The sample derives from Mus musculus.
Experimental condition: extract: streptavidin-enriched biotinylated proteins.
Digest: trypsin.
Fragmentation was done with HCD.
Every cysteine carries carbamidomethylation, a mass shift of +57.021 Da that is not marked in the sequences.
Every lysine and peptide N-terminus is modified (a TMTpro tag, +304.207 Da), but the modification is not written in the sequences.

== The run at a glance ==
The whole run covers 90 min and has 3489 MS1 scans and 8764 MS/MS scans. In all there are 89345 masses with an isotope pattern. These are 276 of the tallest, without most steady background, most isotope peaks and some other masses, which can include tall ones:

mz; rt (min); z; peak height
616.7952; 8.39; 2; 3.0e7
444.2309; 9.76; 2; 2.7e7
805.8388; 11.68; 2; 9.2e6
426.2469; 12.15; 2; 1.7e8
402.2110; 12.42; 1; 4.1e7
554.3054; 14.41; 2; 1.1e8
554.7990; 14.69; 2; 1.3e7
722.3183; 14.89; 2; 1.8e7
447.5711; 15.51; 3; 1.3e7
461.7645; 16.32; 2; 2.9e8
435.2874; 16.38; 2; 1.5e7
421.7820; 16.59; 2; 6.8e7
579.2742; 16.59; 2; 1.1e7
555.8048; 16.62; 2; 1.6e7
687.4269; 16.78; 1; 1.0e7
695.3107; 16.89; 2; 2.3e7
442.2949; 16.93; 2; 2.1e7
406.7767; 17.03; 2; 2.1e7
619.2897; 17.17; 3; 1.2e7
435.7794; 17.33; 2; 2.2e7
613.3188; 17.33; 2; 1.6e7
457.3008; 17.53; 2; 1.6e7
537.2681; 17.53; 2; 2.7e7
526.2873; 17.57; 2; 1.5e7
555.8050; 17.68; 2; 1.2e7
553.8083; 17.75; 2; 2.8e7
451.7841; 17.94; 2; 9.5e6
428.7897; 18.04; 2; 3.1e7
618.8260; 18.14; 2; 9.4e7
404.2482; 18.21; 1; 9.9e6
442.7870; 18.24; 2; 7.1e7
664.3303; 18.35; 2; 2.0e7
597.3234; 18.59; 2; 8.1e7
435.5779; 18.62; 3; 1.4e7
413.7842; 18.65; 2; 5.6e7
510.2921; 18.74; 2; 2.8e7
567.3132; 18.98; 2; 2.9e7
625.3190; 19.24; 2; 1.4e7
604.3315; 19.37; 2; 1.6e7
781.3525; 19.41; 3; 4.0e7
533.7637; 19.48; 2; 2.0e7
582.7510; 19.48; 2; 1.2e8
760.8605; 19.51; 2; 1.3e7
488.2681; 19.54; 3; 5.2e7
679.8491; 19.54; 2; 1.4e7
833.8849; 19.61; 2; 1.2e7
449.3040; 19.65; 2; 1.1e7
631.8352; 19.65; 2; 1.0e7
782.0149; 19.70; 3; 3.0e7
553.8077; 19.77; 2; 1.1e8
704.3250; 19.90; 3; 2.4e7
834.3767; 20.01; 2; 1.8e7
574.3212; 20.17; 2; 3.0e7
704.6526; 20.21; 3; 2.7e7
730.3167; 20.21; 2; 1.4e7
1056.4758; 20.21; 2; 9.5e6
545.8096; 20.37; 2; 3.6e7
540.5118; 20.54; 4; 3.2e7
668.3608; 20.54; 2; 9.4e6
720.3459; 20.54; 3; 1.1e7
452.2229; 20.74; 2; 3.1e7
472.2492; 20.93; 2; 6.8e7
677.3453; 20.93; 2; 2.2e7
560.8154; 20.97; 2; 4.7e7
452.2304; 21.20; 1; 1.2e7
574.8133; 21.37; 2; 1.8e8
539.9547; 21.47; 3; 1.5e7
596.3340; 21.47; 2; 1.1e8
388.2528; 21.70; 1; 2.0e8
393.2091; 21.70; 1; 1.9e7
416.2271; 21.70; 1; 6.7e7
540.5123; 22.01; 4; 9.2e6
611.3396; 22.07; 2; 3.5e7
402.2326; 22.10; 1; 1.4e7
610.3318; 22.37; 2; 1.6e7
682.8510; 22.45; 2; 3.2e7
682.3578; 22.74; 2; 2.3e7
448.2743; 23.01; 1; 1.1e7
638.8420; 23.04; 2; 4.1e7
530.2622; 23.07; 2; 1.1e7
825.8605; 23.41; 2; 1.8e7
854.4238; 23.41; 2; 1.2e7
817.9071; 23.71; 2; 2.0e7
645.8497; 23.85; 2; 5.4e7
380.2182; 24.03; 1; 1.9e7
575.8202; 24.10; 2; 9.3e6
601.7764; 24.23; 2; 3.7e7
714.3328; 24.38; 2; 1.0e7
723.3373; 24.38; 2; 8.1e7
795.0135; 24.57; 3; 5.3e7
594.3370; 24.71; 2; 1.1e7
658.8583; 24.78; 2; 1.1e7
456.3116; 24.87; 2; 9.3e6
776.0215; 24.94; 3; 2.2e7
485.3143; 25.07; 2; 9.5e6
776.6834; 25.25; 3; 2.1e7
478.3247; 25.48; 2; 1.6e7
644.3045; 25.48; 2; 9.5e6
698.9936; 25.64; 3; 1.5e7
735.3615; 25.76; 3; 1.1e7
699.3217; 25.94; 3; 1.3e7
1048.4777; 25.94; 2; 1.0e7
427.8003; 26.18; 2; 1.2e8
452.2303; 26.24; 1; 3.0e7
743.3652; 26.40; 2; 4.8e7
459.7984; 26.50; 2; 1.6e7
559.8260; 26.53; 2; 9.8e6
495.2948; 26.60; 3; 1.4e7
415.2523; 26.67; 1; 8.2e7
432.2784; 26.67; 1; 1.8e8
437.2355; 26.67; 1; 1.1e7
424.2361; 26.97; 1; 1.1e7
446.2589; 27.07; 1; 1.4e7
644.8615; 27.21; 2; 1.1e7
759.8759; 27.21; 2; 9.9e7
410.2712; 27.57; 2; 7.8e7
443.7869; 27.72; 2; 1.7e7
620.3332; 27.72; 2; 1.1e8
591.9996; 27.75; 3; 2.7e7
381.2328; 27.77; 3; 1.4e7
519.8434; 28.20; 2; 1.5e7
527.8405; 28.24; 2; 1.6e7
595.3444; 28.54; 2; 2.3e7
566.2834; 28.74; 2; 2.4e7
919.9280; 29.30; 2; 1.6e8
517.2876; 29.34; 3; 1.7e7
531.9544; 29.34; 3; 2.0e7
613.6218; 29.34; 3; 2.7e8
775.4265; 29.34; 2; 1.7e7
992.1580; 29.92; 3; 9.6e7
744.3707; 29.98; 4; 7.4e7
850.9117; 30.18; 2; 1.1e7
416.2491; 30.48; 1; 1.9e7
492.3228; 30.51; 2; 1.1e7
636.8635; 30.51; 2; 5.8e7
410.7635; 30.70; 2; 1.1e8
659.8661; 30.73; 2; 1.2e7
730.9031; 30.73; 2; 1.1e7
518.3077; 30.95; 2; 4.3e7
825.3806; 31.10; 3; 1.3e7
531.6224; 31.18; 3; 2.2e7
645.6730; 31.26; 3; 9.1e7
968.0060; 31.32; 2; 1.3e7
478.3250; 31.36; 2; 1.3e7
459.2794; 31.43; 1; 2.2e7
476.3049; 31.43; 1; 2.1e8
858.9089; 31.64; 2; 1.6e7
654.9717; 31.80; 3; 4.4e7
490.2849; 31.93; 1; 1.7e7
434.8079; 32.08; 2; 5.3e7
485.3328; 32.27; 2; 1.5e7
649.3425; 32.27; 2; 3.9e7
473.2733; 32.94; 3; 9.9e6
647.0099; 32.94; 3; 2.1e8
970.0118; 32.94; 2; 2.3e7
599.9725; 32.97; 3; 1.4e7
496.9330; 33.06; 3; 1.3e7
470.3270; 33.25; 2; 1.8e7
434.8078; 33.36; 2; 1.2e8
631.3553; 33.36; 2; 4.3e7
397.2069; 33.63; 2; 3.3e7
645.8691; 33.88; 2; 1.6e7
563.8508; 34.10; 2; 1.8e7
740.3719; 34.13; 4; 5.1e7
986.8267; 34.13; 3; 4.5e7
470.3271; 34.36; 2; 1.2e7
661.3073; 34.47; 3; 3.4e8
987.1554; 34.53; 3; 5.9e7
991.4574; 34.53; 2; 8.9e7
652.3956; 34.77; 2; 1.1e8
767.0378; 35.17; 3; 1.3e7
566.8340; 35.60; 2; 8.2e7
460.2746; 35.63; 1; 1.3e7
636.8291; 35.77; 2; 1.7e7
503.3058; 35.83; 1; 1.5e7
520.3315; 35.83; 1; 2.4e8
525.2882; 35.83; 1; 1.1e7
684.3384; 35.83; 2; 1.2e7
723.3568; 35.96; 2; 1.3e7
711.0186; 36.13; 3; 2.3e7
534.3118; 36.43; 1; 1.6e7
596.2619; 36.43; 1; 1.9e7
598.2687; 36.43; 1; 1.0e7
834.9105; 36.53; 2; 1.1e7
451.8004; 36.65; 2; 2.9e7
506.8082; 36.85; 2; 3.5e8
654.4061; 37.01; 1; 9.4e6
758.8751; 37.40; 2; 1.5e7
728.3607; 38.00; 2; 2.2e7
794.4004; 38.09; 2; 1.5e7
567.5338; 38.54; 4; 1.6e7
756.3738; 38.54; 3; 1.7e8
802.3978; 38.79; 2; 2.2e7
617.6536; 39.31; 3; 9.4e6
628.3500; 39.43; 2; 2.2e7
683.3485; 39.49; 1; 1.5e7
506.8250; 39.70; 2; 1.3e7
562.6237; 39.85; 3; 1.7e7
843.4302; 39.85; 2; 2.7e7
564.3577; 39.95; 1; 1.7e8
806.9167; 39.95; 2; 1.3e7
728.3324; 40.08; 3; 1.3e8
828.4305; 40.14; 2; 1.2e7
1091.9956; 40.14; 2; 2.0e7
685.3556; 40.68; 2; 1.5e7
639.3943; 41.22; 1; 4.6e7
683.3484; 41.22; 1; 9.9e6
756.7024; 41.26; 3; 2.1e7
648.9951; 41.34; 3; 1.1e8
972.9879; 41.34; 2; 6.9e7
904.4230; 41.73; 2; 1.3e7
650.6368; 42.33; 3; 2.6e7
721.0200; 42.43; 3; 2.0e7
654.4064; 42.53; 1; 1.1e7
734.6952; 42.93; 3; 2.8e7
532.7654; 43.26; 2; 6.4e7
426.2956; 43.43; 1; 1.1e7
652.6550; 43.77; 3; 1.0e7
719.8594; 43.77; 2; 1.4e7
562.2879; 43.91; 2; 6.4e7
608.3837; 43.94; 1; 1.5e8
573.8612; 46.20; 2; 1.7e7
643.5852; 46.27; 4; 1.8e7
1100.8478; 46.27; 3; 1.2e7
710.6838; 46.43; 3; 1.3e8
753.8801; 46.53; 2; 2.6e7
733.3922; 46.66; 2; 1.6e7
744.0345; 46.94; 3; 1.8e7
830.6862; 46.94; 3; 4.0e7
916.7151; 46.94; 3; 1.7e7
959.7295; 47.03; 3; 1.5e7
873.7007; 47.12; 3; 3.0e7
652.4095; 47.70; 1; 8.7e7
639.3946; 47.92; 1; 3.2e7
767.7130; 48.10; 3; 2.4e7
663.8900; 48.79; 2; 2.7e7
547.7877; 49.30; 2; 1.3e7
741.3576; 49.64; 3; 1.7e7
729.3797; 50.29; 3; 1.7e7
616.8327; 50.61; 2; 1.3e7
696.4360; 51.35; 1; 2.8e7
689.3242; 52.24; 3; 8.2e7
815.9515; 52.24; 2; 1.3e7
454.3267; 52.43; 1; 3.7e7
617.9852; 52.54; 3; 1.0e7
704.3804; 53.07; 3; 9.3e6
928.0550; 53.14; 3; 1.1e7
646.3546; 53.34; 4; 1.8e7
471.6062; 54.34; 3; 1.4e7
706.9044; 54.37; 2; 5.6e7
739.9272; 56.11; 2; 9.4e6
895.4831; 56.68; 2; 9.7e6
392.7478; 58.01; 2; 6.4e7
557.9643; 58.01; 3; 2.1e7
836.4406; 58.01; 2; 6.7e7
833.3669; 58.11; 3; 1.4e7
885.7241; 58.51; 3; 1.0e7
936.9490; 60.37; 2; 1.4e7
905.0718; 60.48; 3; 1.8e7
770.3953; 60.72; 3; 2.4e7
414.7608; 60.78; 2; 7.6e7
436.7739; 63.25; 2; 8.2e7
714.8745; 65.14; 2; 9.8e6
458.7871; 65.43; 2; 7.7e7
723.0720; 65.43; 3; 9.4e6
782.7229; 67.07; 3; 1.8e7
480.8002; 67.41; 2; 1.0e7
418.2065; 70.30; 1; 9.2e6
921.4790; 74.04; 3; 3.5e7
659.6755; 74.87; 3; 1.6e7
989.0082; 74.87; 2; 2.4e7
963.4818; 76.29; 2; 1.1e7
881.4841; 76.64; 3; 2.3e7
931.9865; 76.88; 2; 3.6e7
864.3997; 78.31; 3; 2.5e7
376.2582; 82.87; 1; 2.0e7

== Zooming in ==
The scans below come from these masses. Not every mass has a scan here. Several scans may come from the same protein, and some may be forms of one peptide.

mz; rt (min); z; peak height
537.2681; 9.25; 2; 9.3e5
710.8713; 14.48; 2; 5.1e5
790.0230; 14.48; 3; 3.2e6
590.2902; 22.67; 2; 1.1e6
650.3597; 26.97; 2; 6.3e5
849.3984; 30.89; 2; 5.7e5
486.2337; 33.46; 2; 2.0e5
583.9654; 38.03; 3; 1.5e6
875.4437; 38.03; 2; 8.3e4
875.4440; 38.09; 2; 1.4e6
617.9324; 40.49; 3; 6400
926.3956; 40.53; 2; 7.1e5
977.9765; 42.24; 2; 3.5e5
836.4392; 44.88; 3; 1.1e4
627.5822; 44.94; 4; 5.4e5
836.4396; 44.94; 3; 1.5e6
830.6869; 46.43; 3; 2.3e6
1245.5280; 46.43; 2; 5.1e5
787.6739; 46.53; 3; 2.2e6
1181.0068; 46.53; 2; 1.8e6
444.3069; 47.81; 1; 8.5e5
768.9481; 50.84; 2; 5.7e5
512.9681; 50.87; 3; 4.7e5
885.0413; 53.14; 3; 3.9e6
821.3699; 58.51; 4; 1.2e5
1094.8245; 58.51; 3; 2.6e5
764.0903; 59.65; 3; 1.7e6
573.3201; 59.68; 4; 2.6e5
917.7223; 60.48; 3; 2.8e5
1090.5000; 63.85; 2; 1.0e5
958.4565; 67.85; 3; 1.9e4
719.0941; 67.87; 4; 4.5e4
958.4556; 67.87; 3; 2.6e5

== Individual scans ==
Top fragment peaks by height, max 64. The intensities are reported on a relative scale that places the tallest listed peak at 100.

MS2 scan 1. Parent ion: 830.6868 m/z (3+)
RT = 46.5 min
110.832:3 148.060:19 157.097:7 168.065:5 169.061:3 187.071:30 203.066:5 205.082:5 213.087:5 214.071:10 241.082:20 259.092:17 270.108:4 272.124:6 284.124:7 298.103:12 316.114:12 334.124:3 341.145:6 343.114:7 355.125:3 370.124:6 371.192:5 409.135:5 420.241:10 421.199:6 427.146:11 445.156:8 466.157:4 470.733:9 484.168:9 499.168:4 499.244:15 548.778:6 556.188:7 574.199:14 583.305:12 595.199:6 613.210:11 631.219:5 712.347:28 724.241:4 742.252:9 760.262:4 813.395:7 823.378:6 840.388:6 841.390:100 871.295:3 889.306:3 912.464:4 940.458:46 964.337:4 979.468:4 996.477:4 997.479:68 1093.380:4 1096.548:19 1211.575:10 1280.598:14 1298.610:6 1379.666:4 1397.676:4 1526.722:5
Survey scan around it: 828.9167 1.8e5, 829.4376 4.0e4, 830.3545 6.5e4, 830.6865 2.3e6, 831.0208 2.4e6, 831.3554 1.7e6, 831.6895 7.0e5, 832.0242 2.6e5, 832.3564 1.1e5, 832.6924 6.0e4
Fragment assignments:
- y1, 148.060
- internal VG, 157.097
- internal EG-H2O, 169.061
- internal EG, 187.071
- internal DS, 203.066
- y2-H2O, 259.092
- internal GVD, 272.124
- y3-H2O, 316.114
- y3, 334.124
- internal VGVD, 371.192
- b1, 420.241
- y4-H2O, 445.156
- y5-H2O, 574.199
- b2, 583.305
- b3, 712.347
- y7-H2O, 760.262
- a4, 813.395
- b4-H2O, 823.378
- b4, 841.390
- y8-H2O, 889.306
- a5, 912.464
- b5, 940.458
- y9, 964.337
- b6-H2O, 979.468
- b6, 997.479
- y10, 1093.380
- b7, 1096.548
- b8, 1211.575
- b9-H2O, 1280.598
- b9, 1298.610
- b10-H2O, 1379.666
- b10, 1397.676
- b11, 1526.722
Proposed sequence: DYEEVGVDSVEGEGEEEGEE
Match confidence: 0.99

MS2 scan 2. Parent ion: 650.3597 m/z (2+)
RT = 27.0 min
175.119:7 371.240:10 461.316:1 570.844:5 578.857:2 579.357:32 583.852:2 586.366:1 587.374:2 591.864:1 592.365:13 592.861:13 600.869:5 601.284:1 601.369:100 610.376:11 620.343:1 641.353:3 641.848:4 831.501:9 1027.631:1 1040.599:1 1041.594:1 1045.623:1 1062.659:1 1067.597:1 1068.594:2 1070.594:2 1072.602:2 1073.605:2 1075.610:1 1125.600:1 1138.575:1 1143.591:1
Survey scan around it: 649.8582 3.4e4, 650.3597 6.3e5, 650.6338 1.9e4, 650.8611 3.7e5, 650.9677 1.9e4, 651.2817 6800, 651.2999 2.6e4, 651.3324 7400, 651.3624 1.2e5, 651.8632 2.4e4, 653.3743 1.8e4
Fragment assignments: nothing assigned
Proposed sequence: no reliable match

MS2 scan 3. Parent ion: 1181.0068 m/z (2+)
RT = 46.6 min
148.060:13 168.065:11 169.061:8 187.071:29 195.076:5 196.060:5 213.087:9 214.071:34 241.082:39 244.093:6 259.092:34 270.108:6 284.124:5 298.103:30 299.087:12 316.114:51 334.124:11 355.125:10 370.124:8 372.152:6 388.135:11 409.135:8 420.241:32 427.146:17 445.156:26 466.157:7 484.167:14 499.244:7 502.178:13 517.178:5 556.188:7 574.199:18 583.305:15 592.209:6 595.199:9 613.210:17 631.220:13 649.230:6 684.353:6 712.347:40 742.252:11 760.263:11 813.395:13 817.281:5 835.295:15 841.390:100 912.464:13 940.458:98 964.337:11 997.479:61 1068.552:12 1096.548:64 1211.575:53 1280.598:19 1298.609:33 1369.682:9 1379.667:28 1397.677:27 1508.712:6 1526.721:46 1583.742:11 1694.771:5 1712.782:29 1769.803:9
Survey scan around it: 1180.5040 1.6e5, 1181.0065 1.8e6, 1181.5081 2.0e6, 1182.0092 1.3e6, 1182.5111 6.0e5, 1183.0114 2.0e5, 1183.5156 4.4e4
Compared with scan 1, this peptide measures about 129.04 Da lighter. Shared peaks include scan 1's b5, b6, b7, b8, b9, b10, b11 and y1. Moved by the same mass: scan 1's y9 to 835.295 (y8 here), y10 to 964.337 (y9 here).
Fragment assignments:
- y1, 148.060
- y2-H2O, 187.071
- internal EE-H2O, 241.082
- internal GEG, 244.093
- internal EE, 259.092
- y3-H2O, 316.114
- y3, 334.124
- internal EEE-H2O, 370.124
- internal EEE, 388.135
- b1, 420.241
- y4-H2O, 445.156
- y5-H2O, 574.199
- b2, 583.305
- y5, 592.209
- y6-H2O, 631.220
- y6, 649.230
- a3, 684.353
- b3, 712.347
- y7-H2O, 760.263
- a4, 813.395
- y8-H2O, 817.281
- y8, 835.295
- b4, 841.390
- a5, 912.464
- b5, 940.458
- y9, 964.337
- b6, 997.479
- a7, 1068.552
- b7, 1096.548
- b8, 1211.575
- b9-H2O, 1280.598
- b9, 1298.609
- a10, 1369.682
- b10-H2O, 1379.667
- b10, 1397.677
- b11-H2O, 1508.712
- b11, 1526.721
- b12, 1583.742
- b13-H2O, 1694.771
- b13, 1712.782
- b14, 1769.803
Proposed sequence: DYEEVGVDSVEGEGEEEGE
Match confidence: 0.99

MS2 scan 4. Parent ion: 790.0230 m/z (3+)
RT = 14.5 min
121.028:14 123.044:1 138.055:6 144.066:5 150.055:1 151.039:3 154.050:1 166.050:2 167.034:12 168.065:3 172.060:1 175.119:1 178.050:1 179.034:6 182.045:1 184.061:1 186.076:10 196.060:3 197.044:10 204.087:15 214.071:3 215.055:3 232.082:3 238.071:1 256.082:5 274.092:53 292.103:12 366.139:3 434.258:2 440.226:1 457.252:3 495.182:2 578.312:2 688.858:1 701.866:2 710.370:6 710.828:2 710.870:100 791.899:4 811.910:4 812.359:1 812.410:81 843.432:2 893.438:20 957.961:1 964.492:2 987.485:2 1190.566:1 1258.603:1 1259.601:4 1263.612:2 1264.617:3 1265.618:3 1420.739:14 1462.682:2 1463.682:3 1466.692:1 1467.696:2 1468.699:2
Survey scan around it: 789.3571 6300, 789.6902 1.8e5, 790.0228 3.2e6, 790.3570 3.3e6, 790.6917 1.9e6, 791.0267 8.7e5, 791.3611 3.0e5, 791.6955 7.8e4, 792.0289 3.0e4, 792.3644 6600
Fragment assignments: nothing assigned
Proposed sequence: no confident match

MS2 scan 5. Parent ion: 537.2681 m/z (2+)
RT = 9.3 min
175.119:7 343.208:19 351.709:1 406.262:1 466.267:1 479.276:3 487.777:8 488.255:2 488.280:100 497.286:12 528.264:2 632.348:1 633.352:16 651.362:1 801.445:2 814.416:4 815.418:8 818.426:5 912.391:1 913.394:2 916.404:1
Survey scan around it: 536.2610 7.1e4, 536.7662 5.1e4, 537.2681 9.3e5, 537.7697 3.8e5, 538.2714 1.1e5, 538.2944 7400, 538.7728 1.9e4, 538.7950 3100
Fragment assignments:
- y1, 175.119
- y3, 343.208
- b1, 406.262
- precursor-H3PO4(2+), 488.280
- precursor-H2O(2+), 528.264
- b4-H3PO4, 633.352
- b6-H3PO4, 801.445
Proposed sequence: TTGS(+79.97)PAR
Match confidence: 0.90

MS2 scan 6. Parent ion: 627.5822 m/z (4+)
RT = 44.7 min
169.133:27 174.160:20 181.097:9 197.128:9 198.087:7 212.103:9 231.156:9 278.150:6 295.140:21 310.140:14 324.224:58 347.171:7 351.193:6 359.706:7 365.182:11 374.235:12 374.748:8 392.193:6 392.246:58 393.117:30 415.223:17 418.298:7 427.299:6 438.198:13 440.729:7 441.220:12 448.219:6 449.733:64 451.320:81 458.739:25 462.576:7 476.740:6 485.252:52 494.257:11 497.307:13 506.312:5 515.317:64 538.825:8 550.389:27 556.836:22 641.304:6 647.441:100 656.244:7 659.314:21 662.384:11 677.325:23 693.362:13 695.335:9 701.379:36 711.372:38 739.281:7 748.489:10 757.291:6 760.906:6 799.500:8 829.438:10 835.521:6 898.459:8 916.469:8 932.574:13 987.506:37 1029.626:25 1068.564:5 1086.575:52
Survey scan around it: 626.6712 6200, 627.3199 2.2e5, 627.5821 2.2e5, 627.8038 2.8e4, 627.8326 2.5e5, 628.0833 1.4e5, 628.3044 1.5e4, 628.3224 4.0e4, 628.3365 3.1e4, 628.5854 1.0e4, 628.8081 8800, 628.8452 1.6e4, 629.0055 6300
Fragment assignments:
- internal VP-CO, 169.133
- internal VP, 197.128
- internal PN, 212.103
- internal PPD, 310.140
- y3(2+), 324.224
- y4(2+), 374.748
- b1, 392.246
- internal PNT(+79.97), 393.117
- internal PPDQ, 438.198
- y1, 451.320
- y7-H2O(2+), 506.312
- y7(2+), 515.317
- y2, 550.389
- y8-H3PO4(2+), 556.836
- y3, 647.441
- y10-H3PO4(2+), 662.384
- b4, 701.379
- y10(2+), 711.372
- y4, 748.489
- y11(2+), 760.906
- b5, 829.438
- y5, 835.521
- b6-H2O, 898.459
- b6, 916.469
- y6, 932.574
- b7, 987.506
- y7, 1029.626
- b8-H2O, 1068.564
- b8, 1086.575
Proposed sequence: SPPDQSAVPNT(+79.97)PPSTPVK
Match confidence: 0.99

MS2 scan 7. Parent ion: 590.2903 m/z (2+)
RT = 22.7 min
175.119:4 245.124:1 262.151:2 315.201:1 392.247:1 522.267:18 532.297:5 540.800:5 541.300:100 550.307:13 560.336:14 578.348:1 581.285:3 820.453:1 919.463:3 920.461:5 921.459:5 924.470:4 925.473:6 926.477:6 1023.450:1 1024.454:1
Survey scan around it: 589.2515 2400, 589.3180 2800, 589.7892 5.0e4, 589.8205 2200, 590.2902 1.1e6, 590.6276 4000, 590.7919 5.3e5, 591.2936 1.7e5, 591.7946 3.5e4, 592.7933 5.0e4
Fragment assignments:
- y1, 175.119
- y2-NH3, 245.124
- y2, 262.151
- b1, 392.247
- y4, 522.267
- precursor-H3PO4(2+), 541.300
- b3-H3PO4, 560.336
- precursor-H2O(2+), 581.285
- b5-H3PO4, 820.453
Proposed sequence: SVS(+79.97)PYSR
Match confidence: 0.98

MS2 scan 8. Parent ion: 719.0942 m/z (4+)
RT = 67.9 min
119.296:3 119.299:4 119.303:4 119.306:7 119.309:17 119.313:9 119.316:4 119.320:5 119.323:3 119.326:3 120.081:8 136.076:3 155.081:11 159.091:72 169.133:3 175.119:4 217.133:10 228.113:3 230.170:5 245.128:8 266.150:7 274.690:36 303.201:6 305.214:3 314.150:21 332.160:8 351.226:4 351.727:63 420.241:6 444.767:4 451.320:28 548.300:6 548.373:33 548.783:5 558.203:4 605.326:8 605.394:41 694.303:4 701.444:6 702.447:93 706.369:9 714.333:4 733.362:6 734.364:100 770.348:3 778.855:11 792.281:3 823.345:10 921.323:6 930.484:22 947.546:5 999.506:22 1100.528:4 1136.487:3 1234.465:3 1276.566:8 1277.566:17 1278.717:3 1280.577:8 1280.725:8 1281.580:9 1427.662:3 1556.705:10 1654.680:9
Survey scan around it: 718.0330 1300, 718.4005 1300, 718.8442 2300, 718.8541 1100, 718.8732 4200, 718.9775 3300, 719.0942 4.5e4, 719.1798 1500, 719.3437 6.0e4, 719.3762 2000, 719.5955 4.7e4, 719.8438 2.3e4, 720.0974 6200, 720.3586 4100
Fragment assignments:
- imm(F), 120.081
- internal PG, 155.081
- imm(W), 159.091
- internal PF-CO, 217.133
- internal PF, 245.128
- y2(2+), 274.690
- y3(2+), 303.201
- tag ion, 305.214
- internal PFS-H2O, 314.150
- internal PFS, 332.160
- y4(2+), 351.727
- b1, 420.241
- y5(2+), 444.767
- y1, 451.320
- b2, 548.300
- y2, 548.373
- internal PSEDE, 558.203
- b3, 605.326
- y3, 605.394
- y4, 702.447
- a4, 706.369
- b4, 734.364
- b6, 930.484
- b7-H3PO4, 999.506
- b11-H3PO4, 1427.662
- b12-H3PO4, 1556.705
- b12, 1654.680
Proposed sequence: DQGEPVS(+79.97)PSEDEPFSWPGPK
Match confidence: 0.98

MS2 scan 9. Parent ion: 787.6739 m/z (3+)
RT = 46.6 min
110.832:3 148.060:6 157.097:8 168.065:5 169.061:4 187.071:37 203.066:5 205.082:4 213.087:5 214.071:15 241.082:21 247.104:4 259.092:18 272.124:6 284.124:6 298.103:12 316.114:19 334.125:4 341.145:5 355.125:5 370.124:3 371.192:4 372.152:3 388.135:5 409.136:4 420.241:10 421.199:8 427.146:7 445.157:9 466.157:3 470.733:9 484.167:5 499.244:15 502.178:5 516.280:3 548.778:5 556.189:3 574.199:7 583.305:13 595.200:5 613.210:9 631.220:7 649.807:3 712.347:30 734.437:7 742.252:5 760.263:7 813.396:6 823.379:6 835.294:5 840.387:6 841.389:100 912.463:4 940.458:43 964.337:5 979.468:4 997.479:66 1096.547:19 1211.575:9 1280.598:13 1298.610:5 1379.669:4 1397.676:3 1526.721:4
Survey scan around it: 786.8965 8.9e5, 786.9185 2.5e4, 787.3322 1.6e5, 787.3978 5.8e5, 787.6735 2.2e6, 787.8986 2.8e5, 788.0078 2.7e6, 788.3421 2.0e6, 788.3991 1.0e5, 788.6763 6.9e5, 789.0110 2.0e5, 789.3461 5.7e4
Same neutral mass as scan 3, at another charge and at about the same time. The peaks in common include that scan's b8, b9, b10, b11, y1, y3, y8 and y9.
Fragment assignments:
- y1, 148.060
- internal VG, 157.097
- y2-H2O, 187.071
- internal DS, 203.066
- y2, 205.082
- internal EE-H2O, 241.082
- internal EE, 259.092
- internal GVD, 272.124
- y3-H2O, 316.114
- y3, 334.125
- internal EEE-H2O, 370.124
- internal VGVD, 371.192
- internal EEE, 388.135
- b1, 420.241
- y4-H2O, 445.157
- y5-H2O, 574.199
- b2, 583.305
- y6-H2O, 631.220
- b3, 712.347
- y7-H2O, 760.263
- a4, 813.396
- b4-H2O, 823.379
- y8, 835.294
- b4, 841.389
- a5, 912.463
- b5, 940.458
- y9, 964.337
- b6-H2O, 979.468
- b6, 997.479
- b7, 1096.547
- b8, 1211.575
- b9-H2O, 1280.598
- b9, 1298.610
- b10-H2O, 1379.669
- b10, 1397.676
- b11, 1526.721
Proposed sequence: DYEEVGVDSVEGEGEEEGE
Match confidence: 0.99

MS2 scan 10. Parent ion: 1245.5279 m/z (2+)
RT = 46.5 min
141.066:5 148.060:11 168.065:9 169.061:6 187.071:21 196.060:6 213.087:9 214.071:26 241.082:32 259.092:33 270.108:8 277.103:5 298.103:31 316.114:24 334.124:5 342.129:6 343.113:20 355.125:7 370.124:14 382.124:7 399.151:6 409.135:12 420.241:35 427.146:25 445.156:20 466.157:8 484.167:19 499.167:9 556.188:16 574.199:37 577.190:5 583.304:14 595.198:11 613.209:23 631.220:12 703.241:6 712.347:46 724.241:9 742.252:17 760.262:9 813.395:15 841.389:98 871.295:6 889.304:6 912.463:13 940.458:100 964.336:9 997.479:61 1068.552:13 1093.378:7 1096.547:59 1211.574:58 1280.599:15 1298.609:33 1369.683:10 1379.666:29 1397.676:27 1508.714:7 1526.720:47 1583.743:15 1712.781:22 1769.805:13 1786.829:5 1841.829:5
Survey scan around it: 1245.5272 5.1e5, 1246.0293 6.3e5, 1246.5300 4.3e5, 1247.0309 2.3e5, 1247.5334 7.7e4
The same neutral mass as scan 1, in a different charge state and at about the same time. Shared peaks include that scan's b8, b9, b10, b11, y1, y3, y9 and y10.
Fragment assignments:
- y1, 148.060
- internal EG-H2O, 169.061
- internal EG, 187.071
- y2-H2O, 259.092
- y2, 277.103
- y3-H2O, 316.114
- y3, 334.124
- b1, 420.241
- y4-H2O, 445.156
- y5-H2O, 574.199
- b2, 583.304
- y6-H2O, 703.241
- b3, 712.347
- y7-H2O, 760.262
- a4, 813.395
- b4, 841.389
- y8-H2O, 889.304
- a5, 912.463
- b5, 940.458
- y9, 964.336
- b6, 997.479
- a7, 1068.552
- y10, 1093.378
- b7, 1096.547
- b8, 1211.574
- b9-H2O, 1280.599
- b9, 1298.609
- a10, 1369.683
- b10-H2O, 1379.666
- b10, 1397.676
- b11-H2O, 1508.714
- b11, 1526.720
- b12, 1583.743
- b13, 1712.781
- b14, 1769.805
Proposed sequence: DYEEVGVDSVEGEGEEEGEE
Match confidence: 0.99

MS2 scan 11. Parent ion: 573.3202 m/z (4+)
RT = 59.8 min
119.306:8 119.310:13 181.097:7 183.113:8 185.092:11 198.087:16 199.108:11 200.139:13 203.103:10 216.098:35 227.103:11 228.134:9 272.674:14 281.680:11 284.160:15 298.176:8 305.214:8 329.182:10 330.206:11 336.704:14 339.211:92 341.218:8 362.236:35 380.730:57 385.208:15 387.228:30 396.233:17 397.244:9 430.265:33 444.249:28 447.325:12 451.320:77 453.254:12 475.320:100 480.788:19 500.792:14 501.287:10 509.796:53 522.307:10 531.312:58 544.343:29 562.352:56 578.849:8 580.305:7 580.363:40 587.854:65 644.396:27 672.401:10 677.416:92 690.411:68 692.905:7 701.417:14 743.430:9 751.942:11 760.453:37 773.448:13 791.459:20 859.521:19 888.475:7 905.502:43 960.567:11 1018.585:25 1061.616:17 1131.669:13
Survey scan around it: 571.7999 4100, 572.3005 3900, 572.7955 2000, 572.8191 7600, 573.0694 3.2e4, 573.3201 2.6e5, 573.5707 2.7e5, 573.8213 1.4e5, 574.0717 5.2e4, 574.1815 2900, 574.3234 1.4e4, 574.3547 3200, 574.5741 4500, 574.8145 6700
Fragment assignments:
- internal TT-H2O, 185.092
- internal SQ-H2O, 198.087
- internal PE-CO, 199.108
- internal NL-CO, 200.139
- internal TT, 203.103
- internal SQ, 216.098
- internal PE, 227.103
- internal NL, 228.134
- y2-H2O(2+), 281.680
- tag ion, 305.214
- internal ISQ, 329.182
- y3-H2O(2+), 330.206
- y3(2+), 339.211
- internal NLI, 341.218
- b1, 362.236
- y4-H3PO4(2+), 380.730
- y5-H3PO4(2+), 430.265
- a2, 447.325
- y1, 451.320
- b2, 475.320
- y6-H3PO4(2+), 480.788
- y7-H3PO4(2+), 531.312
- b3-H2O, 544.343
- b3, 562.352
- y7(2+), 580.305
- y2, 580.363
- y8-H3PO4(2+), 587.854
- y9-H3PO4(2+), 644.396
- b4-H2O, 672.401
- y3, 677.416
- b4, 690.411
- y10-H3PO4(2+), 701.417
- y11-H3PO4(2+), 751.942
- y4-H3PO4, 760.453
- b5-H2O, 773.448
- b5, 791.459
- y5-H3PO4, 859.521
- b6-NH3, 888.475
- b6, 905.502
- y6-H3PO4, 960.567
- b7, 1018.585
- y7-H3PO4, 1061.616
- b8, 1131.669
Proposed sequence: GISQTNLITTVT(+79.97)PEK
Match confidence: 0.99

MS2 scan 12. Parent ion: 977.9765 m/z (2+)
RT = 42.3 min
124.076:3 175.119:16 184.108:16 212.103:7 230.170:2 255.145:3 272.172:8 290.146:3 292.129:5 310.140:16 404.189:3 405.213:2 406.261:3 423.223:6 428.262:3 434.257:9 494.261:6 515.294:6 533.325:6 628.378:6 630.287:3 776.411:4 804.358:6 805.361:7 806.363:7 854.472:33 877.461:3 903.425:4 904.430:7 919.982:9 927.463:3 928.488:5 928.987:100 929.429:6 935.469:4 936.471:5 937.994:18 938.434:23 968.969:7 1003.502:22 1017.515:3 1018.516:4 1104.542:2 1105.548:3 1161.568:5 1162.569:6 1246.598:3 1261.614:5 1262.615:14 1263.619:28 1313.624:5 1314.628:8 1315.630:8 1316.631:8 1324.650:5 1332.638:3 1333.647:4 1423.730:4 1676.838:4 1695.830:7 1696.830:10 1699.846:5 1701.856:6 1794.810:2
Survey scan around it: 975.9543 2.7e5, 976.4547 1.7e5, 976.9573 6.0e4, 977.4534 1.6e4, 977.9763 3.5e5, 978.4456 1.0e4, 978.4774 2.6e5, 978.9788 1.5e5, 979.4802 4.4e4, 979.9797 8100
Fragment assignments:
- y1, 175.119
- y2-NH3, 255.145
- y2, 272.172
- a1, 406.261
- y4, 428.262
- b1, 434.257
- y5, 515.294
- b2, 533.325
- y6, 628.378
- b5, 776.411
- y8, 854.472
- b6, 877.461
- precursor-H3PO4(2+), 928.987
- precursor-H2O(2+), 968.969
- b8-H3PO4, 1003.502
- y14-H3PO4, 1324.650
- y15-H3PO4, 1423.730
Proposed sequence: EVGGETGS(+79.97)PELSGVPR
Match confidence: 0.98

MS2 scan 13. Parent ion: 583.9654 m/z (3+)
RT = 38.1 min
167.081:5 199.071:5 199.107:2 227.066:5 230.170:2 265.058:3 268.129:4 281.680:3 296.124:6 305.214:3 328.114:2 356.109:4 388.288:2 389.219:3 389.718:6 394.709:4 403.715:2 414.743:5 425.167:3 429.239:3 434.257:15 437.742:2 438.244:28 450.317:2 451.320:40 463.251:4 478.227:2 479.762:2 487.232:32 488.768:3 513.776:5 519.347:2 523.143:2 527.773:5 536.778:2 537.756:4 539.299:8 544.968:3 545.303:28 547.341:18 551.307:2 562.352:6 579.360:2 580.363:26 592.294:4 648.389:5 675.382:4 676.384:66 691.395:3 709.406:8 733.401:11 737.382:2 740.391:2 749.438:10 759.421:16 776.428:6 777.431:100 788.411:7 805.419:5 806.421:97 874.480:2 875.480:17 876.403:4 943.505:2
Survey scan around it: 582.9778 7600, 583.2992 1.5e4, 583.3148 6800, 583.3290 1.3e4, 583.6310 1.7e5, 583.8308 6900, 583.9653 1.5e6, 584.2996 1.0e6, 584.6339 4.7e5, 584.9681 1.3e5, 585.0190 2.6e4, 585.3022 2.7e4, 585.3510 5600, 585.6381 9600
Fragment assignments:
- internal TP, 199.107
- internal PS(+79.97), 265.058
- y2-H2O(2+), 281.680
- tag ion, 305.214
- y4-H3PO4(2+), 389.718
- b1, 434.257
- y5-H3PO4(2+), 438.244
- y1, 451.320
- y5-H2O(2+), 478.227
- y5(2+), 487.232
- y6-H3PO4(2+), 488.768
- a2, 519.347
- internal PS(+79.97)EE, 523.143
- y6(2+), 537.756
- b2, 547.341
- precursor-H3PO4(3+), 551.307
- y2-H2O, 562.352
- y2, 580.363
- a3, 648.389
- b3, 676.384
- y3-H2O, 691.395
- y3, 709.406
- a4, 749.438
- b4-H2O, 759.421
- b4, 777.431
- b5, 874.480
- y5-H3PO4, 875.480
- y4, 876.403
- b6-H3PO4, 943.505
Proposed sequence: ELETPS(+79.97)EEK
Match confidence: 0.99

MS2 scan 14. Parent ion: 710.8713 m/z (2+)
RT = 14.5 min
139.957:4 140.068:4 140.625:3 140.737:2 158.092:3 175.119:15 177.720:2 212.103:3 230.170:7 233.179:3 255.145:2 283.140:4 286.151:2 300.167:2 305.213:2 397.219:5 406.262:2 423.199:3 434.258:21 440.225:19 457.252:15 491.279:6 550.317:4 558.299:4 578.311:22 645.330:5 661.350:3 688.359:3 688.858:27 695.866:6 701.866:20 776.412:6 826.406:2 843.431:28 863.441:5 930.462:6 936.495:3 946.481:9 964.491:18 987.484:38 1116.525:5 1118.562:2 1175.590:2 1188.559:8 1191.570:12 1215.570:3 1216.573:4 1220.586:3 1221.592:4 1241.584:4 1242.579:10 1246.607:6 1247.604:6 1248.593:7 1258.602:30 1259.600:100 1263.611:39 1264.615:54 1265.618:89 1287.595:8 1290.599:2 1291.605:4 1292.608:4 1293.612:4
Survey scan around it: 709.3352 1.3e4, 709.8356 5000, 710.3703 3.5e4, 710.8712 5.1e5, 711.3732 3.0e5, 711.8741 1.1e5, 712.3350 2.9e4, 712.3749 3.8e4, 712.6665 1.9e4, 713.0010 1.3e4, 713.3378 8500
Fragment assignments:
- y1-NH3, 158.092
- y1, 175.119
- internal PGG, 212.103
- internal PGGA, 283.140
- y3-NH3, 286.151
- tag ion, 305.213
- a1, 406.262
- b1, 434.258
- y5-NH3, 440.225
- y5, 457.252
- b2, 491.279
- a3, 550.317
- y6, 558.299
- b3, 578.311
- y7, 645.330
- precursor-H2O(2+), 701.866
- b5, 776.412
- y9-NH3, 826.406
- y9, 843.431
- b6, 863.441
- y10, 930.462
- a7, 936.495
- b7-H2O, 946.481
- b7, 964.491
- y11, 987.484
- b9, 1118.562
- b10, 1175.590
Proposed sequence: EGSPTSTPGGAR
Match confidence: 0.99

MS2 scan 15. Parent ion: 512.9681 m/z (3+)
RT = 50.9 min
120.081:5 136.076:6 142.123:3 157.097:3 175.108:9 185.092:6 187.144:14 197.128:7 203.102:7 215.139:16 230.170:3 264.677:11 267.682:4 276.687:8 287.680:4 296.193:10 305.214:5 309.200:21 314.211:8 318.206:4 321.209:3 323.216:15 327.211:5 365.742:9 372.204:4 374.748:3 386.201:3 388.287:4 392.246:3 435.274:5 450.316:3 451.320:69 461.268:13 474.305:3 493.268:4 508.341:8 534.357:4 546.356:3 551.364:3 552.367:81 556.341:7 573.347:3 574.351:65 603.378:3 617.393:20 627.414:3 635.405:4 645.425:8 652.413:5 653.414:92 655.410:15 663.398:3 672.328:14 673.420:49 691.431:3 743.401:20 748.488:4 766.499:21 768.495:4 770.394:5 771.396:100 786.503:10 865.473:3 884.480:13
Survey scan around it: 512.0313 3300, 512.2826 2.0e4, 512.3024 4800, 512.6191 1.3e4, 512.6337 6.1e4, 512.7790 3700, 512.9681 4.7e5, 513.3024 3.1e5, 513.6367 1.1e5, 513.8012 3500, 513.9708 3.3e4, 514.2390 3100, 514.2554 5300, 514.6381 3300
Fragment assignments:
- internal TT-CO, 175.108
- internal TT-H2O, 185.092
- internal IT-CO, 187.144
- internal IT-H2O, 197.128
- internal TT, 203.102
- internal IT, 215.139
- y2-H2O(2+), 267.682
- y2(2+), 276.687
- tag ion, 305.214
- y3-H2O(2+), 318.206
- y3(2+), 327.211
- y4-H2O(2+), 374.748
- b1, 392.246
- y1, 451.320
- b2-H3PO4, 461.268
- y2-H2O, 534.357
- y2, 552.367
- b3-H3PO4, 574.351
- y3-H2O, 635.405
- y3, 653.414
- b3, 672.328
- b4-H3PO4, 673.420
- a4, 743.401
- y4-H2O, 748.488
- y4, 766.499
- b4, 771.396
- b5-H3PO4, 786.503
- b5, 884.480
Proposed sequence: SS(+79.97)LVITTK
Match confidence: 0.98

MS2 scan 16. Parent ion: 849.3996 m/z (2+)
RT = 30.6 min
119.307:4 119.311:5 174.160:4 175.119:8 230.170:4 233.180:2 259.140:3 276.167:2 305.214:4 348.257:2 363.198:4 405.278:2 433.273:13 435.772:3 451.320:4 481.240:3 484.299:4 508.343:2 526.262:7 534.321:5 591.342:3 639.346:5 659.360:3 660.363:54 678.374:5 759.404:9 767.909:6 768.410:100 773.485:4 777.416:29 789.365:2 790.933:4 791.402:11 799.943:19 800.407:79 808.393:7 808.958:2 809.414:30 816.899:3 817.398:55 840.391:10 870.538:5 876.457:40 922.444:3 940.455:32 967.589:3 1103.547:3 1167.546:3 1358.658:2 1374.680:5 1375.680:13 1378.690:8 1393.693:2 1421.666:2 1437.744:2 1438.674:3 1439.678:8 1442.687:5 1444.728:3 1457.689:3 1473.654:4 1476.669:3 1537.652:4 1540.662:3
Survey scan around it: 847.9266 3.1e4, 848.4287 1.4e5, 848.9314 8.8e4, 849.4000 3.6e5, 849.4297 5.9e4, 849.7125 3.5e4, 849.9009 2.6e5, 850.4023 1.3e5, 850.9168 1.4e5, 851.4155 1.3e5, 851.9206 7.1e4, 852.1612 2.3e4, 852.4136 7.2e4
Fragment assignments:
- y1, 175.119
- y2-NH3, 259.140
- y2, 276.167
- tag ion, 305.214
- y3, 363.198
- a1, 405.278
- b1, 433.273
- y4, 526.262
- b2, 534.321
- b3, 591.342
- y5, 639.346
- b4-H3PO4, 660.363
- precursor-H3PO4(2+), 800.407
- precursor-CH4SO(2+), 817.398
- precursor-H2O(2+), 840.391
- y8-CH4SO, 876.457
- y8-H2O, 922.444
- y8, 940.455
- y11-H3PO4, 1167.546
Proposed sequence: QTGS(+79.97)PGM(+15.99)IYSTR
Match confidence: 0.90
Close rivals: QTGS(+79.97)P(+15.99)GMIYSTR, 0.05

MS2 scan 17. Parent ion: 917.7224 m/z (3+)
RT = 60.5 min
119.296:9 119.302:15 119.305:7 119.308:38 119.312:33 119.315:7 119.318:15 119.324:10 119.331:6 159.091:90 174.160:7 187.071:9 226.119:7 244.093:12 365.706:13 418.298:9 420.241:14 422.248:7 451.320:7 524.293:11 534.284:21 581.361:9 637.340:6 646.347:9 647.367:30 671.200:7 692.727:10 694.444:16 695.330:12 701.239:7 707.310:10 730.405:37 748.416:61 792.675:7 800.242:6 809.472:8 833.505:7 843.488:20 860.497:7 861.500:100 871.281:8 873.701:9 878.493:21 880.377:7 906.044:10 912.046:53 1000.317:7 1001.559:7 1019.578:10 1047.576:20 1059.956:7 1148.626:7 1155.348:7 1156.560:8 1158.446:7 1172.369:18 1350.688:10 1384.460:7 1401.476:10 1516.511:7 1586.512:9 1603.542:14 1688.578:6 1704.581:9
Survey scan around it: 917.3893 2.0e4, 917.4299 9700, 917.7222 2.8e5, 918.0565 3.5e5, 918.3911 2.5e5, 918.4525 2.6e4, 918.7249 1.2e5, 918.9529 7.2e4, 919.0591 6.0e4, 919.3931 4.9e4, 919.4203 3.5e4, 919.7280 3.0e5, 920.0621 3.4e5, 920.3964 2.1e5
Fragment assignments:
- imm(W), 159.091
- internal GE, 187.071
- y2-H2O, 244.093
- b1, 420.241
- b2, 534.284
- b3, 647.367
- b4-H2O, 730.405
- b4, 748.416
- y8, 800.242
- a5, 833.505
- b5-H2O, 843.488
- b5, 861.500
- y9, 871.281
- precursor-NH3(3+), 912.046
- y10, 1000.317
- a6, 1019.578
- b6, 1047.576
- b7, 1148.626
- y12-NH3, 1155.348
- y12, 1172.369
- b9, 1350.688
- y14-NH3, 1384.460
- y14, 1401.476
- y15, 1516.511
- y16-NH3, 1586.512
- y16, 1603.542
- y17, 1704.581
Proposed sequence: DNLTLWTSDTQGDEAEAGEGGEN with a calcium ion in place of two protons (+37.947 Da) (unlocalised)
Match confidence: 0.90

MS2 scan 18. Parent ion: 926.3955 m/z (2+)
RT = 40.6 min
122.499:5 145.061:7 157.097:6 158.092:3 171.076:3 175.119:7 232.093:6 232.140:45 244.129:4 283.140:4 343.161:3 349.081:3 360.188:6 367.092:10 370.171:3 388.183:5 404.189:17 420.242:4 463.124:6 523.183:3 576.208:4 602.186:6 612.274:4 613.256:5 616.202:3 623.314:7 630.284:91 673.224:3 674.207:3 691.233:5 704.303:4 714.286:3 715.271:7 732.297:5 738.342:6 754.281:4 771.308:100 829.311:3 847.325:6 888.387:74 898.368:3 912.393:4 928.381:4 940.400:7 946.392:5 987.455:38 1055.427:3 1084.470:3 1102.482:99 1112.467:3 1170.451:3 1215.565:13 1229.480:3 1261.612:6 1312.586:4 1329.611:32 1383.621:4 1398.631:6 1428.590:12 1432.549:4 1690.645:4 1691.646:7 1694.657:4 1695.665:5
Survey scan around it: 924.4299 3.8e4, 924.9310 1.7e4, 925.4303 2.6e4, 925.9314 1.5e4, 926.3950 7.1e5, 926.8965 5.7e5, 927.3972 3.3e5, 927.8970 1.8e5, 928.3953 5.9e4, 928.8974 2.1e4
Fragment assignments:
- y1-NH3, 158.092
- y1, 175.119
- b1, 420.242
- y5, 623.314
- y6, 738.342
- b5, 912.393
- y8, 940.400
- y9, 1055.427
- y10, 1170.451
- b8, 1229.480
- y12, 1432.549
Proposed sequence: DFDDDSDDEATFR
Match confidence: 0.90

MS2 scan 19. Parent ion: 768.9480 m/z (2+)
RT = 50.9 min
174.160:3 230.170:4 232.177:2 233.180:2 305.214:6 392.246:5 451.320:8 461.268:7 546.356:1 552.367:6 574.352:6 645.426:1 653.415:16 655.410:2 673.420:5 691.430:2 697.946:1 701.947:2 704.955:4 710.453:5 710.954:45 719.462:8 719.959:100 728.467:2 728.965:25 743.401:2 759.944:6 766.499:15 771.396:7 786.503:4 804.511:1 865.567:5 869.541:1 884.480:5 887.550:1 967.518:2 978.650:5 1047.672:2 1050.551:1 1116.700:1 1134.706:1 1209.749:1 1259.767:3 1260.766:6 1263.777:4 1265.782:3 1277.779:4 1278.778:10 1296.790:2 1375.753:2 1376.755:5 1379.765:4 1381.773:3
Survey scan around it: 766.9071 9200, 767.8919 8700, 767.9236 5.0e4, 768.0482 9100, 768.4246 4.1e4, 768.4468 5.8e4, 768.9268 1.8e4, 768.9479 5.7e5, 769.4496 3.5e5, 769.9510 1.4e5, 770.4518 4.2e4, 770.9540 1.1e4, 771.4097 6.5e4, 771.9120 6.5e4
Same neutral mass as scan 15, at another charge and at about the same time. The peaks in common include scan 15's b1, b4, b5, y1, y2, y3 and y4.
Fragment assignments:
- tag ion, 305.214
- b1, 392.246
- y1, 451.320
- b2-H3PO4, 461.268
- y2, 552.367
- b3-H3PO4, 574.352
- y3, 653.415
- b4-H3PO4, 673.420
- precursor-H3PO4(2+), 719.959
- a4, 743.401
- precursor-H2O(2+), 759.944
- y4, 766.499
- b4, 771.396
- b5-H3PO4, 786.503
- y5, 865.567
- b5, 884.480
- b6-H3PO4, 887.550
- b6-H2O, 967.518
- y6, 978.650
- y7-H3PO4, 1047.672
Proposed sequence: SS(+79.97)LVITTK
Match confidence: 0.98

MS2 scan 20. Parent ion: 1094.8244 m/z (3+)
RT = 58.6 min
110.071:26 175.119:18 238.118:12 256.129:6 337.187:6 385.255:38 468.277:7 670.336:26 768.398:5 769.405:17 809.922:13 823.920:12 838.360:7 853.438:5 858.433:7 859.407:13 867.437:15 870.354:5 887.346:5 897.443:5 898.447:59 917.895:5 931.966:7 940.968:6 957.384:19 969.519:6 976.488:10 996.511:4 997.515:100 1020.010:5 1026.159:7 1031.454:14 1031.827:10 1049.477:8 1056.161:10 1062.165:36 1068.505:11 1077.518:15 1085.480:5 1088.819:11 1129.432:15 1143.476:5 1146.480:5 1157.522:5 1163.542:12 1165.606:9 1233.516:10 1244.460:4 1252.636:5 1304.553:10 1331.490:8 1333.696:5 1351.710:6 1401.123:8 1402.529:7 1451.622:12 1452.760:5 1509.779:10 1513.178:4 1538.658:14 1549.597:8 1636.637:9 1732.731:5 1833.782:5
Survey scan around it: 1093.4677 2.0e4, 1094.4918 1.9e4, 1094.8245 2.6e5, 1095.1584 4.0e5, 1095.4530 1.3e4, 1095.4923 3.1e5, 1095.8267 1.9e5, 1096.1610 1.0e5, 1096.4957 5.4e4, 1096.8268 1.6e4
Fragment assignments:
- imm(H), 110.071
- y1, 175.119
- internal PAS-H2O, 238.118
- internal PAS, 256.129
- y3, 385.255
- b1, 468.277
- b3, 670.336
- b4, 769.405
- b13(2+), 823.920
- y16-H3PO4(2+), 838.360
- b14-H2O(2+), 858.433
- y8-H3PO4, 859.407
- b14(2+), 867.437
- y7, 870.354
- y16(2+), 887.346
- b5, 898.447
- b15-H2O(2+), 931.966
- b15(2+), 940.968
- y8, 957.384
- a6, 969.519
- b16(2+), 976.488
- b6, 997.515
- b17(2+), 1020.010
- y10-H3PO4, 1031.454
- precursor-H3PO4(3+), 1062.165
- b18-H2O(2+), 1068.505
- b18(2+), 1077.518
- precursor-H2O(3+), 1088.819
- y10, 1129.432
- y22(2+), 1143.476
- y11-H3PO4, 1146.480
- b20(2+), 1163.542
- b8, 1165.606
- y12-H3PO4, 1233.516
- y11, 1244.460
- b9, 1252.636
- y13-H3PO4, 1304.553
- y12, 1331.490
- b10-H2O, 1333.696
- b10, 1351.710
- y13, 1402.529
- y14-H3PO4, 1451.622
- b11, 1452.760
- b12, 1509.779
- y15-H3PO4, 1538.658
- y14, 1549.597
- y15, 1636.637
- y17-H3PO4, 1732.731
- y18-H3PO4, 1833.782
Proposed sequence: YSDVEVPASVTGHSFASDGDSGTCS(+79.97)PLR
Match confidence: 0.95

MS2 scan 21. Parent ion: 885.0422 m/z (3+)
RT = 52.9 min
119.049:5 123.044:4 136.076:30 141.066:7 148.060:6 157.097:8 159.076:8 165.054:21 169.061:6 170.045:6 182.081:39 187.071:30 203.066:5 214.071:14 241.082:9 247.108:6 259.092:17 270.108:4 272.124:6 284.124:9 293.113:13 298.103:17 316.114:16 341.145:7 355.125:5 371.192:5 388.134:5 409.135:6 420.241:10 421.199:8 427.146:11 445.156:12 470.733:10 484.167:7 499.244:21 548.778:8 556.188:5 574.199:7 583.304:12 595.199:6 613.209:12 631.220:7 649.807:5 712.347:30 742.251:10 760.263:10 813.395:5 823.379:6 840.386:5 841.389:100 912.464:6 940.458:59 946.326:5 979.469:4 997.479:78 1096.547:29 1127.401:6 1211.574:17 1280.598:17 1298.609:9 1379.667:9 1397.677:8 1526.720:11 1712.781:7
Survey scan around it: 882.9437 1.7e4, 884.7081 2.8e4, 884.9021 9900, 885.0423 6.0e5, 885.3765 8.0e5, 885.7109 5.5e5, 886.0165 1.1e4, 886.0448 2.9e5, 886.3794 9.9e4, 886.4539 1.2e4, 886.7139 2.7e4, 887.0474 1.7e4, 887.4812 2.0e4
Compared with scan 10, the neutral mass is about 163.06 Da heavier. The peaks in common include that scan's b5, b6, b7, b8, b9, b10, b11 and b13. Moved by the same mass: that scan's y9 to 1127.401 (y10 here).
Fragment assignments:
- imm(Y), 136.076
- internal VG, 157.097
- internal EG-CO, 159.076
- internal EG-H2O, 169.061
- y1, 182.081
- internal EG, 187.071
- internal DS, 203.066
- internal EE-H2O, 241.082
- internal EE, 259.092
- internal GVD, 272.124
- y2-H2O, 293.113
- internal EGE-H2O, 298.103
- internal EGE, 316.114
- internal VGVD, 371.192
- internal EEE, 388.134
- b1, 420.241
- internal EGEE, 445.156
- b2, 583.304
- b3, 712.347
- a4, 813.395
- b4-H2O, 823.379
- b4, 841.389
- a5, 912.464
- b5, 940.458
- b6-H2O, 979.469
- b6, 997.479
- b7, 1096.547
- y10, 1127.401
- b8, 1211.574
- b9-H2O, 1280.598
- b9, 1298.609
- b10-H2O, 1379.667
- b10, 1397.677
- b11, 1526.720
- b13, 1712.781
Proposed sequence: DYEEVGVDSVEGEGEEEGEEY
Match confidence: 0.99

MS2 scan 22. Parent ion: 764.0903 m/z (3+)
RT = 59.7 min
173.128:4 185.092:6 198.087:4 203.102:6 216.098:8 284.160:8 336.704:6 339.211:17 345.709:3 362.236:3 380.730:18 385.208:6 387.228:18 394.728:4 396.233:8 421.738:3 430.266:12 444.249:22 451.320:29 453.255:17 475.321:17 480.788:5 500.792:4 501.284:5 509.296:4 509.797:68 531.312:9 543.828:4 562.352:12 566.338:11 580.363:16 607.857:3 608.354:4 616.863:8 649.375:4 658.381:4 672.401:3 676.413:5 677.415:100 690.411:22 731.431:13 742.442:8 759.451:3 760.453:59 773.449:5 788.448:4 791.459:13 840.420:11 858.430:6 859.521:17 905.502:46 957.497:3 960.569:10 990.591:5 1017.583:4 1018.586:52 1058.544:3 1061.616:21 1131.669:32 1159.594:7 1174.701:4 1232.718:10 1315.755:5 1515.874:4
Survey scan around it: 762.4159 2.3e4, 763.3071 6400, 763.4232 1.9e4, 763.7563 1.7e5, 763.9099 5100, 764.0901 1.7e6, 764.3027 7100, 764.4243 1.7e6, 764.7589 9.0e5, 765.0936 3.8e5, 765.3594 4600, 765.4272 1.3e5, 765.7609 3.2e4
Same neutral mass as scan 11, in a different charge state and at about the same time. The peaks in common include that scan's b5, b6, b7, b8, y1, y2, y3 and y3(2+).
Fragment assignments:
- internal TT-H2O, 185.092
- internal SQ-H2O, 198.087
- internal TT, 203.102
- internal SQ, 216.098
- y3(2+), 339.211
- b1, 362.236
- y4-H3PO4(2+), 380.730
- y5-H3PO4(2+), 430.266
- y1, 451.320
- b2, 475.321
- y6-H3PO4(2+), 480.788
- y7-H3PO4(2+), 531.312
- b3, 562.352
- y2, 580.363
- b4-H2O, 672.401
- y3, 677.415
- b4, 690.411
- precursor-H3PO4(3+), 731.431
- y4-H3PO4, 760.453
- b5-H2O, 773.449
- b5, 791.459
- y4-H2O, 840.420
- y4, 858.430
- y5-H3PO4, 859.521
- b6, 905.502
- y5, 957.497
- y6-H3PO4, 960.569
- a7, 990.591
- b7, 1018.586
- y6, 1058.544
- y7-H3PO4, 1061.616
- b8, 1131.669
- y7, 1159.594
- y8-H3PO4, 1174.701
- b9, 1232.718
- b10-H2O, 1315.755
- b12-H3PO4, 1515.874
Proposed sequence: GISQTNLITTVT(+79.97)PEK
Match confidence: 0.99

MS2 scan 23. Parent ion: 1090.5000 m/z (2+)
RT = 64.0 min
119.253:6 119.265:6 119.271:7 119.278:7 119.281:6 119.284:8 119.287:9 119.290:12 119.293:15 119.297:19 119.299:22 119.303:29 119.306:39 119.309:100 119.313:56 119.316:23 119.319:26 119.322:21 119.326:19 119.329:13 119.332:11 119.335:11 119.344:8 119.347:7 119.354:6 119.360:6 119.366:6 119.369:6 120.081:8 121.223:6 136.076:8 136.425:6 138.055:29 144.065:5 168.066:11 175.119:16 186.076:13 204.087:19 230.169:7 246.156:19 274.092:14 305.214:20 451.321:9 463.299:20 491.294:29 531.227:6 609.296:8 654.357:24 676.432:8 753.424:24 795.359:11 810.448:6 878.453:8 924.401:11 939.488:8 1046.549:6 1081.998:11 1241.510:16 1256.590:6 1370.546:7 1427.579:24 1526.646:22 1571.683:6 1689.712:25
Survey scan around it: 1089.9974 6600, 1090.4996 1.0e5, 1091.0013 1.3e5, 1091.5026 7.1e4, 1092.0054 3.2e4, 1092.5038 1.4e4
Fragment assignments:
- imm(F), 120.081
- imm(Y), 136.076
- y1, 175.119
- y2, 246.156
- tag ion, 305.214
- a1, 463.299
- b1, 491.294
- y5, 609.296
- b2, 654.357
- b3, 753.424
- y7, 795.359
- b4, 810.448
- y8, 924.401
- b5, 939.488
- precursor-NH3(2+), 1081.998
- y11, 1241.510
- b8, 1256.590
- y12, 1370.546
- y13, 1427.579
- y14, 1526.646
- b11, 1571.683
- y15, 1689.712
Proposed sequence: WYVGEGMEEGEFSEAR
Match confidence: 0.99

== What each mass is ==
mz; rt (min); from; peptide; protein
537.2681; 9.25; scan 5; TTGS(+79.97)PAR; Kcnab2
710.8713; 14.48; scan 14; EGSPTSTPGGAR; Bcan
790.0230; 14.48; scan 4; unknown; -
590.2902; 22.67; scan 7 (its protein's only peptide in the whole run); SVS(+79.97)PYSR; Cdk12 (rests on one peptide)
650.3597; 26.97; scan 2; unknown; -
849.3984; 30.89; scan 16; QTGS(+79.97)PGM(+15.99)IYSTR (site uncertain); Kcnab2
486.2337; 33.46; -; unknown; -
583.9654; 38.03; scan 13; ELETPS(+79.97)EEK; Bcan
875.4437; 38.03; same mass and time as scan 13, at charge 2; ELETPS(+79.97)EEK; Bcan
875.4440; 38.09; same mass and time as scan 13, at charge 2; ELETPS(+79.97)EEK; Bcan
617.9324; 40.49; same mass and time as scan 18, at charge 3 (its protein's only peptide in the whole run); DFDDDSDDEATFR; Pabpc1l2a (rests on one peptide)
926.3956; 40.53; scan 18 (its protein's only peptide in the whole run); DFDDDSDDEATFR; Pabpc1l2a (rests on one peptide)
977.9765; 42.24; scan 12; EVGGETGS(+79.97)PELSGVPR; Bcan
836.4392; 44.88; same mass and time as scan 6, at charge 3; SPPDQSAVPNT(+79.97)PPSTPVK; Add1
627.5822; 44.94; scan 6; SPPDQSAVPNT(+79.97)PPSTPVK; Add1
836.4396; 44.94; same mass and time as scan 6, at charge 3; SPPDQSAVPNT(+79.97)PPSTPVK; Add1
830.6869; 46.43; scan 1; DYEEVGVDSVEGEGEEEGEE; Tuba1a (or a close relative)
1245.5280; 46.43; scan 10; DYEEVGVDSVEGEGEEEGEE; Tuba1a (or a close relative)
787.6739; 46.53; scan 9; DYEEVGVDSVEGEGEEEGE; Tuba1a (or a close relative)
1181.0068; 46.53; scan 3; DYEEVGVDSVEGEGEEEGE; Tuba1a (or a close relative)
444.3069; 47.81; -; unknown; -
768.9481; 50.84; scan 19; SS(+79.97)LVITTK; Kcnab2 (or a close relative)
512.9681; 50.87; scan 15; SS(+79.97)LVITTK; Kcnab2 (or a close relative)
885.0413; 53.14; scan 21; DYEEVGVDSVEGEGEEEGEEY; Tuba1a (or a close relative)
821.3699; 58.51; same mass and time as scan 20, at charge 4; YSDVEVPASVTGHSFASDGDSGTCS(+79.97)PLR; Add1
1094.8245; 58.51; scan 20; YSDVEVPASVTGHSFASDGDSGTCS(+79.97)PLR; Add1
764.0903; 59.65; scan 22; GISQTNLITTVT(+79.97)PEK; Epb41l3
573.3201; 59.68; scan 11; GISQTNLITTVT(+79.97)PEK; Epb41l3
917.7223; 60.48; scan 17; DNLTLWTSDTQGDEAEAGEGGEN with a calcium ion in place of two protons (+37.947 Da) (unlocalised); Ywhaz
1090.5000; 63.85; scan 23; WYVGEGMEEGEFSEAR; Tuba1a (or a close relative)
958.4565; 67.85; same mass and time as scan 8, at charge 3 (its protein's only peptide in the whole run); DQGEPVS(+79.97)PSEDEPFSWPGPK; Arhgap21 (rests on one peptide)
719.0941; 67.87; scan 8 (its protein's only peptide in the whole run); DQGEPVS(+79.97)PSEDEPFSWPGPK; Arhgap21 (rests on one peptide)
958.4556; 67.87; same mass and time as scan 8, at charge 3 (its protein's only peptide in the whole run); DQGEPVS(+79.97)PSEDEPFSWPGPK; Arhgap21 (rests on one peptide)

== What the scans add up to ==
- Scans 1, 3, 9, 10, 21 and 23: 4 peptides of Tubulin alpha-1A chain (Tuba1a, P68369). These scans cover residues 407-422 and 431-451 of its 451 residues. Each could also come from a close relative.
- Scans 5, 15, 16 and 19: 3 peptides of Voltage-gated potassium channel subunit beta-2 (Kcnab2, P62482). These scans cover residues 6-12, 17-28 and 111-118 of its 367 residues. 1 of the peptides could also come from a close relative.
- Scans 6 and 20: 2 peptides of Alpha-adducin (Add1, Q9QYC0). These scans cover residues 407-434 and 600-617 of its 735 residues.
- Scans 12, 13 and 14: 3 peptides of Brevican core protein (Bcan, Q61361). These scans cover residues 527-554 and 582-590 of its 883 residues.